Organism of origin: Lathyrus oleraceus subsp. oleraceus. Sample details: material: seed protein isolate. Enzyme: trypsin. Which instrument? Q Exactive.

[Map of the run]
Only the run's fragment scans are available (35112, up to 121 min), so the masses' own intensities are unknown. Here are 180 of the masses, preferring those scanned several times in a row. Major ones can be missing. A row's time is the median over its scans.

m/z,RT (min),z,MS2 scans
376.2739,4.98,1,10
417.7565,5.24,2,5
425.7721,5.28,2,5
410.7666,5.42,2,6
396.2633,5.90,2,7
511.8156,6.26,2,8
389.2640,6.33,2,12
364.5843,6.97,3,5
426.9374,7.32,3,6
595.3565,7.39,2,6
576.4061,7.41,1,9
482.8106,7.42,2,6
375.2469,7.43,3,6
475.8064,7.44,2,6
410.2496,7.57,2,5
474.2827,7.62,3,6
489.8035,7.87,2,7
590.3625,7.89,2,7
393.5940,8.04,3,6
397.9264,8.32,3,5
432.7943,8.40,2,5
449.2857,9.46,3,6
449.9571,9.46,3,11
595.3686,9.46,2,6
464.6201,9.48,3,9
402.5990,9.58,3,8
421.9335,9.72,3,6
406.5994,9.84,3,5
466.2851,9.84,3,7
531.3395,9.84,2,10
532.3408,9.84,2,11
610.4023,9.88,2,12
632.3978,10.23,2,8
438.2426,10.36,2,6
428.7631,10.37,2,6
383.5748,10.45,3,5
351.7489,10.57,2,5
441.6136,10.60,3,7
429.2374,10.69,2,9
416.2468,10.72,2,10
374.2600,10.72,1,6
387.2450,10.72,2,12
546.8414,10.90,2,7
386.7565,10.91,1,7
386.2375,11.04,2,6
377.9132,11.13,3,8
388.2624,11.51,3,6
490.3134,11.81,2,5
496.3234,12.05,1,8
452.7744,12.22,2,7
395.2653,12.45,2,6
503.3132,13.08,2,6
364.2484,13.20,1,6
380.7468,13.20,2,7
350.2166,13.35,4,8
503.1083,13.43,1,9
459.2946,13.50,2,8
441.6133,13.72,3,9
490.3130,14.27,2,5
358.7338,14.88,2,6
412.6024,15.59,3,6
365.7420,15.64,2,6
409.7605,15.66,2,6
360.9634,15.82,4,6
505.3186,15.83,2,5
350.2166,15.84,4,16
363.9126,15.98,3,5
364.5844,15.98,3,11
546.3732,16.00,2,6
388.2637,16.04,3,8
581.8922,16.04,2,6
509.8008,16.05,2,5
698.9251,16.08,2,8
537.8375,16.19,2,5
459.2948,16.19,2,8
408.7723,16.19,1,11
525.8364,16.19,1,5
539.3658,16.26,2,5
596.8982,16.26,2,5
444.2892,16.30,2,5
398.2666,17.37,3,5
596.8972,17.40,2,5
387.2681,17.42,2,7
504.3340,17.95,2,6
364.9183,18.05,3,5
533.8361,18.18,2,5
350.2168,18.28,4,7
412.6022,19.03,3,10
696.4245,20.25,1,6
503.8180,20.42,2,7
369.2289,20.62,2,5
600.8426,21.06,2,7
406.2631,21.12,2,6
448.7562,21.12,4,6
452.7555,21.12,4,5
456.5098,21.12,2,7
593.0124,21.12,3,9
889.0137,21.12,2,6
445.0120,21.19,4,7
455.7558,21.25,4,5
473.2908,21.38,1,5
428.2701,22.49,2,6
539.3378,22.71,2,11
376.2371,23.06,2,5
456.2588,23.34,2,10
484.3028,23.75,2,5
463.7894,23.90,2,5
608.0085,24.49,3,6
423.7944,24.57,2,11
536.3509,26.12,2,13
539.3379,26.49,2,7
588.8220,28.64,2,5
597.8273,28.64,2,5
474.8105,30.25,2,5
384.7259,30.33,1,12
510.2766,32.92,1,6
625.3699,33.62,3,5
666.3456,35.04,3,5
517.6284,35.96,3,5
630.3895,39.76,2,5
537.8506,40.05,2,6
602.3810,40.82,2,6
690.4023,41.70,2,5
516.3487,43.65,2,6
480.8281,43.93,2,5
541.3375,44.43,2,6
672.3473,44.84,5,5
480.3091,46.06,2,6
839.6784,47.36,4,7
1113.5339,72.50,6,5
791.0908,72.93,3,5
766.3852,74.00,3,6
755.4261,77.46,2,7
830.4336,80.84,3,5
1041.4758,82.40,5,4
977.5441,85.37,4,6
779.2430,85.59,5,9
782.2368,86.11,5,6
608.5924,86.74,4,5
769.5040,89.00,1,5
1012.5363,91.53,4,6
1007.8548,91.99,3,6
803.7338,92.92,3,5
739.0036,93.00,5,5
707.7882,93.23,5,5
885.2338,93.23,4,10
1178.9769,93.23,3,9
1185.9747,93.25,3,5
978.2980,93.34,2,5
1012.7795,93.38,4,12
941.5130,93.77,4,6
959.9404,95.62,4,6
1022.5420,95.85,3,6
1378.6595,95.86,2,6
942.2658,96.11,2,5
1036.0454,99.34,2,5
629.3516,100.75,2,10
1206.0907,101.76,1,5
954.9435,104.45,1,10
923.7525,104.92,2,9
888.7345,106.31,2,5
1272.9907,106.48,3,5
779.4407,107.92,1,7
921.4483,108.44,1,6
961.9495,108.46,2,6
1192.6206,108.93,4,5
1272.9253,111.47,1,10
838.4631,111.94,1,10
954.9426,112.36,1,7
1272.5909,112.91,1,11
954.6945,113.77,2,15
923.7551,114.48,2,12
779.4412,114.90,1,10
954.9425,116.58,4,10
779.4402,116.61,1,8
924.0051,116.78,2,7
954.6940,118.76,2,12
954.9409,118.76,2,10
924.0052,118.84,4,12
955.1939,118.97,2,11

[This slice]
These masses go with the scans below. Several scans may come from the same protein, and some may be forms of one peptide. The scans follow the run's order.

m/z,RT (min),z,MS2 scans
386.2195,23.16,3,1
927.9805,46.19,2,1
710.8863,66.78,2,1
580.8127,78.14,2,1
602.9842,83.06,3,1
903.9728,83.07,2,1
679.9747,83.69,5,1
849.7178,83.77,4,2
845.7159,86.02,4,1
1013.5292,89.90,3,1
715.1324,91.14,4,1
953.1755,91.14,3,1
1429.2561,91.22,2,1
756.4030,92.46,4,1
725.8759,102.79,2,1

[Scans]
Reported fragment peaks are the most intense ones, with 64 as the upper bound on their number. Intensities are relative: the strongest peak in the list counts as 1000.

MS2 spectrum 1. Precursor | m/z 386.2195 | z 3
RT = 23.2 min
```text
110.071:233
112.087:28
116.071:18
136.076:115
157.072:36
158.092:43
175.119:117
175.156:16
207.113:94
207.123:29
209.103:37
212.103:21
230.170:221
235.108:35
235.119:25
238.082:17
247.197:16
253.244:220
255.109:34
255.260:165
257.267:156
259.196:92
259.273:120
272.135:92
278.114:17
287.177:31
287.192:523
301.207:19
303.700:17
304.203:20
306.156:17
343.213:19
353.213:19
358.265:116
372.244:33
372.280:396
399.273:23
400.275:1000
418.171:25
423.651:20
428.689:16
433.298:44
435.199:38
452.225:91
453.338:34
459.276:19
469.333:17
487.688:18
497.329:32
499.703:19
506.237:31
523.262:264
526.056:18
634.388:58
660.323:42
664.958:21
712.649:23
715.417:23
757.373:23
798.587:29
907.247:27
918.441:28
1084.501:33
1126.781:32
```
Identified fragments: {"175.119": "y1", "452.225": "y3", "523.262": "y4", "660.323": "y5", "757.373": "y6", "287.192": "b1", "400.275": "b2", "497.329": "b3", "634.388": "b4", "353.213": "b5²⁺", "158.092": "y1-NH3", "272.135": "y2-NH3", "435.199": "y3-NH3", "506.237": "y4-NH3", "259.196": "a1", "372.280": "a2", "469.333": "a3", "207.113": "internal AY-CO", "207.123": "internal PH-CO", "209.103": "internal HA", "235.108": "internal AY", "235.119": "internal PH", "278.114": "internal YN", "306.156": "internal PHA", "110.071": "imm. H", "112.087": "imm. R-NH3", "136.076": "imm. Y", "230.170": "tag ion"}
Sequences that fit:
- [+229.1629]-GLPHAYNR, 0.99

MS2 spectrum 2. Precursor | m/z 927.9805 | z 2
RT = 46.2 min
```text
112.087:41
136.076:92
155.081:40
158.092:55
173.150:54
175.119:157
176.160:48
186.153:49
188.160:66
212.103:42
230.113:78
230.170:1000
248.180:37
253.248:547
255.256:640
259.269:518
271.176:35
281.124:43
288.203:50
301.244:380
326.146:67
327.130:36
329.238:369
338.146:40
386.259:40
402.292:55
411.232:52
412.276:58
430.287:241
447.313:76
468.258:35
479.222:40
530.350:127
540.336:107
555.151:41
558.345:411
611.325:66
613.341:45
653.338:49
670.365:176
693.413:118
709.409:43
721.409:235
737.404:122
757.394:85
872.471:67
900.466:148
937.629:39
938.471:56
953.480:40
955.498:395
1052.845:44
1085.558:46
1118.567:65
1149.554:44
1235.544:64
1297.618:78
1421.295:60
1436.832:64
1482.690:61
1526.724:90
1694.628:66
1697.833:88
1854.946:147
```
Identified fragments: -
Sequences that fit: no peptide assigned

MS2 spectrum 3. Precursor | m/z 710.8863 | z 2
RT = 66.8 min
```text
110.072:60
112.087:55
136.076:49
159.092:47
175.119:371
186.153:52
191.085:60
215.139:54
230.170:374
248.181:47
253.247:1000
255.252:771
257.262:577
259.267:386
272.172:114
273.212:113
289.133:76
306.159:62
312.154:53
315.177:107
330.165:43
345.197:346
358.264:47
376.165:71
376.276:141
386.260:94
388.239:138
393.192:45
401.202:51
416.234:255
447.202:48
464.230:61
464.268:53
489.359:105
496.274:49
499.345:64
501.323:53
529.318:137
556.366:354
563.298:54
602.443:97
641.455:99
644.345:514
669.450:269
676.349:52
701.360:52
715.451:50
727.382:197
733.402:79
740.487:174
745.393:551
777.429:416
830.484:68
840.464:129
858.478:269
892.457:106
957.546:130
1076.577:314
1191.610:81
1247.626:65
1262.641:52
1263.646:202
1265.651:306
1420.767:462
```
Identified fragments: {"175.119": "y1", "306.159": "y2", "393.192": "y3", "464.230": "y4", "563.298": "y5", "777.429": "y7", "892.457": "y8", "1076.577": "y10", "345.197": "b1", "416.234": "b2", "529.318": "b3", "644.345": "b4", "745.393": "b5", "858.478": "b6", "957.546": "b7", "289.133": "y2-NH3", "376.165": "y3-NH3", "447.202": "y4-NH3", "727.382": "b5-H2O", "840.464": "b6-H2O", "388.239": "a2", "501.323": "a3", "830.484": "a6", "1420.767": "precursor", "312.154": "internal IDT-H2O", "330.165": "internal IDT", "401.202": "internal AIDT", "112.087": "imm. R-NH3", "230.170": "tag ion"}
Sequences that fit:
- [+229.1629]-DAIDTIVASMR, 0.99

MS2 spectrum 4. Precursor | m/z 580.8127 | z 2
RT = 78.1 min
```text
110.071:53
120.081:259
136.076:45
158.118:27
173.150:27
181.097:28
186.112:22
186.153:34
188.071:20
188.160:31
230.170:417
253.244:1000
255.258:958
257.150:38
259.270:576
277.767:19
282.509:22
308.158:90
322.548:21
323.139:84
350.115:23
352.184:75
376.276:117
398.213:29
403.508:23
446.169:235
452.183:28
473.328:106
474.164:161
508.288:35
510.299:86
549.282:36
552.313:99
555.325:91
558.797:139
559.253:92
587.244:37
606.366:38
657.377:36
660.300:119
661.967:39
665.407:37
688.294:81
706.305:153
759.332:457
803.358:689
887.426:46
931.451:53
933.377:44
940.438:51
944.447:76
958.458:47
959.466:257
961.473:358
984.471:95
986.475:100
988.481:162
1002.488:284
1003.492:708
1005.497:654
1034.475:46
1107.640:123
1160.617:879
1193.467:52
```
Identified fragments: {"376.276": "y1", "473.328": "y2", "446.169": "b4", "559.253": "b5", "688.294": "b6", "660.300": "a6", "1160.617": "precursor", "230.170": "tag ion"}
Sequences that fit:
- [+42.0106]-MASNLEPK[+229.1629], 0.30

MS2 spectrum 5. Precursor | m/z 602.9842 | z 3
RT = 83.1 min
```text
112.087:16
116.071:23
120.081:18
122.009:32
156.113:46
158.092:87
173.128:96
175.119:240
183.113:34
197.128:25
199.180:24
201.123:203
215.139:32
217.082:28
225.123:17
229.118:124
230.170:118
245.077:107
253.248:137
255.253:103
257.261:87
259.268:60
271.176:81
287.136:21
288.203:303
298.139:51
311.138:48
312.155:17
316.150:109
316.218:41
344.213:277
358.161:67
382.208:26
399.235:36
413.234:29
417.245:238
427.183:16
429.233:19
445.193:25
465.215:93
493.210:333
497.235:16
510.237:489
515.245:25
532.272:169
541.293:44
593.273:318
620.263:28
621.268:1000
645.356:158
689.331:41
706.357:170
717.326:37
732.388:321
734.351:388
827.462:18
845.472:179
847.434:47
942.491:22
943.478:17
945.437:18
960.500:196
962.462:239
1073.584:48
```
Identified fragments: {"175.119": "y1", "288.203": "y2", "417.245": "y3", "532.272": "y4", "645.356": "y5", "732.388": "y6", "845.472": "y7", "960.500": "y8", "1073.584": "y9", "344.213": "b1", "493.210": "b2", "621.268": "b3", "734.351": "b4", "847.434": "b5", "962.462": "b6", "158.092": "y1-NH3", "271.176": "y2-NH3", "399.235": "y3-H2O", "515.245": "y4-NH3", "827.462": "y7-H2O", "942.491": "y8-H2O", "943.478": "y8-NH3", "717.326": "b4-NH3", "945.437": "b6-NH3", "316.218": "a1", "465.215": "a2", "593.273": "a3", "706.357": "a4", "173.128": "internal LS-CO", "183.113": "internal LS-H2O", "201.123": "internal LS", "217.082": "internal DE-CO", "229.118": "internal LD", "245.077": "internal DE", "298.139": "internal DLS-H2O", "316.150": "internal DLS", "358.161": "internal LDE", "429.233": "internal LDLS", "445.193": "internal SLDE", "112.087": "imm. R-NH3", "230.170": "tag ion"}
Sequences that fit:
- [+229.1629]-NC[+45.9877]QLLDLSLDELR, 0.90

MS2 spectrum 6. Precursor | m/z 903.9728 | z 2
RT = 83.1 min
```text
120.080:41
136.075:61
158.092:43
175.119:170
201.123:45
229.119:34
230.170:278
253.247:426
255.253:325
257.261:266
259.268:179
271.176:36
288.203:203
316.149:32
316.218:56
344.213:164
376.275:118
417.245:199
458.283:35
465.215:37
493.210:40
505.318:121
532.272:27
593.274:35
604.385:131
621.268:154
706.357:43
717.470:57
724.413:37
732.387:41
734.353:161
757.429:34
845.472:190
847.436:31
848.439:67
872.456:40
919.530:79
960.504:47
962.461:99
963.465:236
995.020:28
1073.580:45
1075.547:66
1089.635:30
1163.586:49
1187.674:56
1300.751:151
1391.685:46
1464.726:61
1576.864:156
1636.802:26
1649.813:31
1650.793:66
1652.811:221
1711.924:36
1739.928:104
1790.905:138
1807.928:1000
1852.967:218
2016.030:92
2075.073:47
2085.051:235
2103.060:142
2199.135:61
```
Same neutral mass as scan 5, at another charge and at about the same time. Recurring here: scan 5's y1, y2, y3, y4, y6, y7, y8 and y9.
Identified fragments: {"175.119": "y1", "288.203": "y2", "417.245": "y3", "532.272": "y4", "732.387": "y6", "845.472": "y7", "960.504": "y8", "1073.580": "y9", "344.213": "b1", "493.210": "b2", "621.268": "b3", "734.353": "b4", "847.436": "b5", "962.461": "b6", "1075.547": "b7", "158.092": "y1-NH3", "271.176": "y2-NH3", "316.218": "a1", "465.215": "a2", "593.274": "a3", "706.357": "a4", "316.149": "internal DLS", "230.170": "tag ion"}
Sequences that fit:
- [+229.1629]-NC[+45.9877]QLLDLSLDELR, 0.90

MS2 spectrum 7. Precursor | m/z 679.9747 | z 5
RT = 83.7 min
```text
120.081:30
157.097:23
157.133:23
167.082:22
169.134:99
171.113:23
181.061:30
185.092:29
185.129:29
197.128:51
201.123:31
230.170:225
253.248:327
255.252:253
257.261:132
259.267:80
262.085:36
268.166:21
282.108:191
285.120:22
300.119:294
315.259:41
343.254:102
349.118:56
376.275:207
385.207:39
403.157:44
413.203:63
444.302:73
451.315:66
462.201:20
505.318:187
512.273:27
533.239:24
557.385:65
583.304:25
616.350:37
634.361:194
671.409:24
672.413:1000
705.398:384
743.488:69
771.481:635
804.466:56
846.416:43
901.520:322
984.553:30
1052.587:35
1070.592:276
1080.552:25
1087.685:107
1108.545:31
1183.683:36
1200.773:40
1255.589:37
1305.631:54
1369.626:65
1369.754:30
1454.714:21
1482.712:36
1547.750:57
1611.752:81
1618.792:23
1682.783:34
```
Identified fragments: {"376.275": "y1", "451.315": "y4²⁺", "1087.685": "y6", "1200.773": "y7", "846.416": "b5", "1108.545": "b7", "1255.589": "b8", "1369.626": "b9", "1482.712": "b10", "1611.752": "b11", "1682.783": "b12", "1305.631": "b9-CH4SO", "1547.750": "b11-CH4SO", "1618.792": "b12-CH4SO", "1080.552": "a7", "1454.714": "a10", "230.170": "tag ion"}
Sequences that fit:
- [+229.1629]-TDREDVYM[+15.9949]NIEAALTDLIGEPAK[+229.1629]K[+229.1629], 0.90
Probably mixed in: [+229.1629]-ITLDVPSDLVALSNM[+15.9949]PVAEEK[+229.1629] (4+), giving b2 444.302, y2 505.318, b3 557.385, y3 634.361, b4 672.413, y4 705.398, b5 771.481, y5 804.466, y6 901.520, b8 1070.592, b9 1183.683

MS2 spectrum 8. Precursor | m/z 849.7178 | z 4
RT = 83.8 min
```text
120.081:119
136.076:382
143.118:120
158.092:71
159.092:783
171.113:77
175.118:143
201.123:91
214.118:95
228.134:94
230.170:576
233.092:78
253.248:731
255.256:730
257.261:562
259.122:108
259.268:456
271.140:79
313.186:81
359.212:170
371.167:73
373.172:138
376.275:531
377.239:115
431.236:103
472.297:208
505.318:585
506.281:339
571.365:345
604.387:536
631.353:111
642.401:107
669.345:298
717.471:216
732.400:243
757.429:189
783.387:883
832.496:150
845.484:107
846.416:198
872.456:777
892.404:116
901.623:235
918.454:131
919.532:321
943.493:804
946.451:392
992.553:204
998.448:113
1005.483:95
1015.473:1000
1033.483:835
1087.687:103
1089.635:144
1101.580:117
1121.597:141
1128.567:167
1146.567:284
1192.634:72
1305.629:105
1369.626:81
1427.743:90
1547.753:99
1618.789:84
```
Same neutral mass as scan 7, at another charge and at about the same time. The peaks in common include scan 7's b5, b9, y1 and y6.
Identified fragments: {"376.275": "y1", "901.623": "y4", "1087.687": "y6", "846.416": "b5", "1369.626": "b9", "1305.629": "b9-CH4SO", "1547.753": "b11-CH4SO", "1618.789": "b12-CH4SO", "1033.483": "b16-NH3²⁺", "1146.567": "b18-NH3²⁺", "136.076": "imm. Y", "230.170": "tag ion"}
Sequences that fit:
- [+229.1629]-TDREDVYM[+15.9949]NIEAALTDLIGEPAK[+229.1629]K[+229.1629], 0.60
Probably mixed in: [+229.1629]-FEYNYSIVGGVGISDIVEK[+229.1629] (3+), giving y2 505.318, b2 506.281, y3 604.387, b3 669.345, y4 717.471, b4 783.387, y5 832.496, y6 919.532, b5 946.451, y8 1089.635

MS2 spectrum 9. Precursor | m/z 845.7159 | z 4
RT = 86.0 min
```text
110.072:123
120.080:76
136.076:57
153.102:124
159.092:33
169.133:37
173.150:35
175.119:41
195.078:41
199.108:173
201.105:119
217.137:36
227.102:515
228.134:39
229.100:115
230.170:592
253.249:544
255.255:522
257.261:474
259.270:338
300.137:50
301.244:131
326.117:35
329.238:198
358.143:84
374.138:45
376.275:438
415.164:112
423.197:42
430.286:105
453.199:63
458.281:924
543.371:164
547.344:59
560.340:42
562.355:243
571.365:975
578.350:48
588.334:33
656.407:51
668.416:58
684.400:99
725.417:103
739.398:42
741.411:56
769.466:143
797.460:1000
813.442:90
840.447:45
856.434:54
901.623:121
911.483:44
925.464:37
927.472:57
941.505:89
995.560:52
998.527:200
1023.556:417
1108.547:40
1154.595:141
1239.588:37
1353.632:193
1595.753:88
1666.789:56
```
Compared with scan 7, this peptide measures about 16.00 Da lighter. Shared peaks include scan 7's b7 and y1. Moved by the same mass: that scan's b8 to 1239.588, b9 to 1353.632, b11 to 1595.753, b12 to 1666.789.
Identified fragments: {"376.275": "y1", "901.623": "y4", "1108.547": "b7", "1239.588": "b8", "1353.632": "b9", "1595.753": "b11", "1666.789": "b12", "927.472": "b6-H2O", "136.076": "imm. Y", "230.170": "tag ion"}
Sequences that fit:
- [+229.1629]-TDREDVYMNIEAALTDLIGEPAK[+229.1629]K[+229.1629], 0.90

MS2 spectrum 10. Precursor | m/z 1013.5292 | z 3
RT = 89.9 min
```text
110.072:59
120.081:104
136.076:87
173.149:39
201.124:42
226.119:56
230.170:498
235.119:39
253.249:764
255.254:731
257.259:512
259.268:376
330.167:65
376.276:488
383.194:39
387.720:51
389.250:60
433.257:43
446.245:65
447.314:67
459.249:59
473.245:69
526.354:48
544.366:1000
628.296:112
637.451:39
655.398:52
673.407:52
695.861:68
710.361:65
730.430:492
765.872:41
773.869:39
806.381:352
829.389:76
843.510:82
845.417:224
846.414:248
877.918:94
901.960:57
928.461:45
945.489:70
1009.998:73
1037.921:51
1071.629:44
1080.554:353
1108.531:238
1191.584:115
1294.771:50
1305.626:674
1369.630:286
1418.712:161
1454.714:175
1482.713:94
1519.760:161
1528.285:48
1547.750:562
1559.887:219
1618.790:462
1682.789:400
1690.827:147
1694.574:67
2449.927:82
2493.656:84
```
Compared with scan 7, this peptide measures about 357.27 Da lighter. The peaks in common include scan 7's b5, b9, b10, b12 and y1. Moved by the same mass: scan 7's y6 to 730.430 (y5 here), y7 to 843.510 (y6 here).
Identified fragments: {"376.276": "y1", "447.314": "y2", "544.366": "y3", "673.407": "y4", "730.430": "y5", "843.510": "y6", "1071.629": "y8", "446.245": "b2", "846.414": "b5", "945.489": "b6", "473.245": "b6²⁺", "628.296": "b8²⁺", "1369.630": "b9", "1482.713": "b10", "806.381": "b11²⁺", "1682.789": "b12", "526.354": "y3-H2O", "655.398": "y4-H2O", "829.389": "b5-NH3", "928.461": "b6-NH3", "1191.584": "b8-CH4SO", "1305.626": "b9-CH4SO", "1418.712": "b10-CH4SO", "1547.750": "b11-CH4SO", "1618.790": "b12-CH4SO", "1454.714": "a10", "330.167": "internal LTD", "136.076": "imm. Y", "230.170": "tag ion"}
Sequences that fit:
- [+229.1629]-TDREDVYM[+15.9949]NIEAALTDLIGEPAK[+229.1629], 0.99

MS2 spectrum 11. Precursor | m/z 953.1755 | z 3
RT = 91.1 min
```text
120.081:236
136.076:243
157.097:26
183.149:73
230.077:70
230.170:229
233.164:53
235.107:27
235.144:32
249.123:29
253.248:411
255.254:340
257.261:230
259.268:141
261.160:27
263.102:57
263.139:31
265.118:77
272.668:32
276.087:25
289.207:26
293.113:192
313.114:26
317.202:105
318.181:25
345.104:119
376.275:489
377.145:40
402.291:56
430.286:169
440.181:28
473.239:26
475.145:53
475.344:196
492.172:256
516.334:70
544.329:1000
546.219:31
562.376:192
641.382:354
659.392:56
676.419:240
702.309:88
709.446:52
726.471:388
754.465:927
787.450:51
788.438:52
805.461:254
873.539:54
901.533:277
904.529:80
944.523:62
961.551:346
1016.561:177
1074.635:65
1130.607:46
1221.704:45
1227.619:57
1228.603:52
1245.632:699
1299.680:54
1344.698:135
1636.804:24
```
Identified fragments: {"376.275": "y1", "475.344": "y2", "562.376": "y3", "676.419": "y4", "805.461": "y5", "904.529": "y6", "961.551": "y7", "1074.635": "y8", "1221.704": "y9", "317.202": "b1", "430.286": "b2", "544.329": "b3", "641.382": "b4", "754.465": "b5", "901.533": "b6", "1016.561": "b7", "1130.607": "b8", "1245.632": "b9", "1344.698": "b10", "1636.804": "b12", "659.392": "y4-NH3", "787.450": "y5-H2O", "788.438": "y5-NH3", "944.523": "y7-NH3", "1227.619": "b9-H2O", "1228.603": "b9-NH3", "289.207": "a1", "402.291": "a2", "516.334": "a3", "726.471": "a5", "873.539": "a6", "157.097": "internal GV", "230.077": "internal DN", "233.164": "internal IF-CO", "235.107": "internal FD-CO", "235.144": "internal VY-CO", "261.160": "internal IF", "263.102": "internal FD", "263.139": "internal VY", "265.118": "internal YE-CO", "293.113": "internal YE", "318.181": "internal FLG", "345.104": "internal DND", "377.145": "internal FDN", "440.181": "internal YEF", "473.239": "internal PIFD", "492.172": "internal FDND", "702.309": "internal PIFDND", "120.081": "imm. F", "136.076": "imm. Y", "230.170": "tag ion"}
Sequences that fit:
- [+229.1629]-SINPIFDNDVYEFLGVENSVK[+229.1629], 0.99

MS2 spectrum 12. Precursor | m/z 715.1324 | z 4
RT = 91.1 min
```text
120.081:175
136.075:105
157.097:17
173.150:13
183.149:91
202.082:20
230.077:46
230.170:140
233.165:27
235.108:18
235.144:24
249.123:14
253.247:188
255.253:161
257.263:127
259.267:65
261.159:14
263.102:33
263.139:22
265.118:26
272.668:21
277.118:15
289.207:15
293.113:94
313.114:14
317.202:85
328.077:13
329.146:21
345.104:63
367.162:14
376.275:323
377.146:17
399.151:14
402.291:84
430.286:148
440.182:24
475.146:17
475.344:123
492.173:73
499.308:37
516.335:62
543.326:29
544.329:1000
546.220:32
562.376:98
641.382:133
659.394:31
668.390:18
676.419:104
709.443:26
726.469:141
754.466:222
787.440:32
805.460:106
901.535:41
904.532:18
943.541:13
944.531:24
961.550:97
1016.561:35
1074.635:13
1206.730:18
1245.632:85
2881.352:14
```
The same neutral mass as scan 11, at another charge and at about the same time. Recurring here: that scan's y1, y2, y3, y4, y5, y6, y7 and y8.
Identified fragments: {"376.275": "y1", "475.344": "y2", "562.376": "y3", "676.419": "y4", "805.460": "y5", "904.532": "y6", "961.550": "y7", "1074.635": "y8", "317.202": "b1", "430.286": "b2", "544.329": "b3", "641.382": "b4", "754.466": "b5", "901.535": "b6", "1016.561": "b7", "1245.632": "b9", "659.394": "y4-NH3", "943.541": "y7-H2O", "944.531": "y7-NH3", "289.207": "a1", "402.291": "a2", "516.335": "a3", "726.469": "a5", "157.097": "internal GV", "202.082": "internal NS", "230.077": "internal DN", "233.165": "internal IF-CO", "235.108": "internal FD-CO", "235.144": "internal VY-CO", "249.123": "internal EF-CO", "261.159": "internal IF", "263.102": "internal FD", "263.139": "internal VY", "265.118": "internal YE-CO", "277.118": "internal EF", "293.113": "internal YE", "329.146": "internal NDV", "345.104": "internal DND", "377.146": "internal FDN", "440.182": "internal YEF", "492.173": "internal FDND", "120.081": "imm. F", "136.075": "imm. Y", "230.170": "tag ion"}
Sequences that fit:
- [+229.1629]-SINPIFDNDVYEFLGVENSVK[+229.1629], 0.99

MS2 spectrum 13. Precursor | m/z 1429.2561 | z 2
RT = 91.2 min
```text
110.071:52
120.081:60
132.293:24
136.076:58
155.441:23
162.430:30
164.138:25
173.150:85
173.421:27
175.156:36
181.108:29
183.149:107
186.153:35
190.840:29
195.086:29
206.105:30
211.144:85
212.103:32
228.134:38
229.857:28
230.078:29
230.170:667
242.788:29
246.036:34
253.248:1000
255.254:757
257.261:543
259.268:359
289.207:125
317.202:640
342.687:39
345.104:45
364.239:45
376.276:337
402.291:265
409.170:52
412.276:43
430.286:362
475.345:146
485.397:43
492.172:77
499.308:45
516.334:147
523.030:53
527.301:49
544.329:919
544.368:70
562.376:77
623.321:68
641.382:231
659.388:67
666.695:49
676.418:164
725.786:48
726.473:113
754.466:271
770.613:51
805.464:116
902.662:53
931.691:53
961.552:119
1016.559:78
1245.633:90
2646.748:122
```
The same neutral mass as scan 12, in a different charge state and at about the same time. Recurring here: that scan's b7, b9, y1, y2, y3, y4, y5 and y7.
Identified fragments: {"376.276": "y1", "475.345": "y2", "562.376": "y3", "676.418": "y4", "805.464": "y5", "961.552": "y7", "317.202": "b1", "430.286": "b2", "544.329": "b3", "641.382": "b4", "754.466": "b5", "1016.559": "b7", "1245.633": "b9", "544.368": "y3-H2O", "659.388": "y4-NH3", "412.276": "b2-H2O", "527.301": "b3-NH3", "289.207": "a1", "402.291": "a2", "516.334": "a3", "726.473": "a5", "183.149": "internal PI-CO", "211.144": "internal PI", "212.103": "internal NP", "228.134": "internal IN", "230.078": "internal DN", "345.104": "internal DND", "492.172": "internal FDND", "120.081": "imm. F", "136.076": "imm. Y", "230.170": "tag ion"}
Sequences that fit:
- [+229.1629]-SINPIFDNDVYEFLGVENSVK[+229.1629], 0.99

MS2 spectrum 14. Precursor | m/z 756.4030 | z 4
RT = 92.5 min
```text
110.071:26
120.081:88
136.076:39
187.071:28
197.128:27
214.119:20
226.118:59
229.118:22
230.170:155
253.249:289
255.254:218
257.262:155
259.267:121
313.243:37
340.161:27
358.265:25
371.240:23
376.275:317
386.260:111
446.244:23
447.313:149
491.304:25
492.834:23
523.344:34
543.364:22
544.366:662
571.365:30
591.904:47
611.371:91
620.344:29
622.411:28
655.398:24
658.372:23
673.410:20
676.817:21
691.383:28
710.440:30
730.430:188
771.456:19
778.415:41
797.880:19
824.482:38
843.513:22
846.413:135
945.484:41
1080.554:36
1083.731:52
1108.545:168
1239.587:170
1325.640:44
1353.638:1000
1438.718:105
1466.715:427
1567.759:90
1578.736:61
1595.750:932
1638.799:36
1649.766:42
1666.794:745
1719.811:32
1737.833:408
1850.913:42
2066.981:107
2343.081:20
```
Compared with scan 10, this peptide measures about 15.98 Da lighter. Recurring here: that scan's b5, b6, y1, y2, y3, y4, y5 and y6. Moved by the same mass: that scan's b9 to 1353.638, b10 to 1466.715, b12 to 1666.794.
Identified fragments: {"376.275": "y1", "447.313": "y2", "544.366": "y3", "673.410": "y4", "730.430": "y5", "843.513": "y6", "446.244": "b2", "846.413": "b5", "945.484": "b6", "1108.545": "b7", "1239.587": "b8", "1353.638": "b9", "1466.715": "b10", "1595.750": "b11", "1666.794": "b12", "1737.833": "b13", "1850.913": "b14", "2066.981": "b16", "358.265": "y1-H2O", "655.398": "y4-H2O", "1578.736": "b11-NH3", "1649.766": "b12-NH3", "1719.811": "b13-H2O", "1080.554": "a7", "1325.640": "a9", "1438.718": "a10", "1567.759": "a11", "1638.799": "a12", "187.071": "internal GE", "229.118": "internal DL", "136.076": "imm. Y", "230.170": "tag ion"}
Sequences that fit:
- [+229.1629]-TDREDVYMNIEAALTDLIGEPAK[+229.1629], 0.99

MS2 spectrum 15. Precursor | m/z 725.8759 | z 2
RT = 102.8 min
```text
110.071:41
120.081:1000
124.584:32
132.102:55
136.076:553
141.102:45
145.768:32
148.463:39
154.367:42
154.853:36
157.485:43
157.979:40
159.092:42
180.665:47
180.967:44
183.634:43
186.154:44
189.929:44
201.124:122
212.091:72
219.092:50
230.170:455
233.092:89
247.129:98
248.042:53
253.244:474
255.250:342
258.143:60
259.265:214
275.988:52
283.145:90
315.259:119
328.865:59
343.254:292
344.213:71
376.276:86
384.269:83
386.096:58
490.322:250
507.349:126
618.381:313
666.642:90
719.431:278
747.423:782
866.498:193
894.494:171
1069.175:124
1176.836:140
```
Identified fragments: {"132.102": "y1", "247.129": "y2", "343.254": "b1", "490.322": "b2", "618.381": "b3", "747.423": "b4", "894.494": "b5", "315.259": "a1", "719.431": "a4", "866.498": "a5", "120.081": "imm. F", "136.076": "imm. Y", "230.170": "tag ion"}
Sequences that fit:
- [+229.1629]-LFQEFFYDI, 0.99

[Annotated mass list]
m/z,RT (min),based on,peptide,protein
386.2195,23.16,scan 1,[+229.1629]-GLPHAYNR,argininosuccinate lyase (A0A9D5AG87)
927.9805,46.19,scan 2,unknown,-
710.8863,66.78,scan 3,[+229.1629]-DAIDTIVASMR,argininosuccinate lyase (A0A9D5AG87)
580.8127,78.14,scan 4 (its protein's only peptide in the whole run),[+42.0106]-MASNLEPK[+229.1629] (only a guess),"Vacuolar iron transporter (A0A9D4VNJ5), if the peptide is right (rests on one peptide)"
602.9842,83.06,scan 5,[+229.1629]-NC[+45.9877]QLLDLSLDELR,argininosuccinate lyase (A0A9D5AG87)
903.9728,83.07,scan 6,[+229.1629]-NC[+45.9877]QLLDLSLDELR,argininosuccinate lyase (A0A9D5AG87)
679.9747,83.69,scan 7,[+229.1629]-TDREDVYM[+15.9949]NIEAALTDLIGEPAK[+229.1629]K[+229.1629],argininosuccinate lyase (A0A9D5AG87)
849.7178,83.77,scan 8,[+229.1629]-TDREDVYM[+15.9949]NIEAALTDLIGEPAK[+229.1629]K[+229.1629] (uncertain),"argininosuccinate lyase (A0A9D5AG87), if the peptide is right"
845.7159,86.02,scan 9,[+229.1629]-TDREDVYMNIEAALTDLIGEPAK[+229.1629]K[+229.1629],argininosuccinate lyase (A0A9D5AG87)
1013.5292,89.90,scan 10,[+229.1629]-TDREDVYM[+15.9949]NIEAALTDLIGEPAK[+229.1629],argininosuccinate lyase (A0A9D5AG87)
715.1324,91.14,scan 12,[+229.1629]-SINPIFDNDVYEFLGVENSVK[+229.1629],argininosuccinate lyase (A0A9D5AG87)
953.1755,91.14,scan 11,[+229.1629]-SINPIFDNDVYEFLGVENSVK[+229.1629],argininosuccinate lyase (A0A9D5AG87)
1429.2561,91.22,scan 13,[+229.1629]-SINPIFDNDVYEFLGVENSVK[+229.1629],argininosuccinate lyase (A0A9D5AG87)
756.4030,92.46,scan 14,[+229.1629]-TDREDVYMNIEAALTDLIGEPAK[+229.1629],argininosuccinate lyase (A0A9D5AG87)
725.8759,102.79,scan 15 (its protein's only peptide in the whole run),[+229.1629]-LFQEFFYDI,Shikimate O-hydroxycinnamoyltransferase (A0A9D5AP25) (rests on one peptide)

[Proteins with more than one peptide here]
- Scans 1, 3, 5, 6, 7, 9, 10, 11, 12, 13 and 14: 6 peptides of argininosuccinate lyase (KIW84_051596, A0A9D5AG87). These scans cover residues 153-176, 197-207, 386-393 and 473-506 of its 533 residues. Scan 8 may belong here too.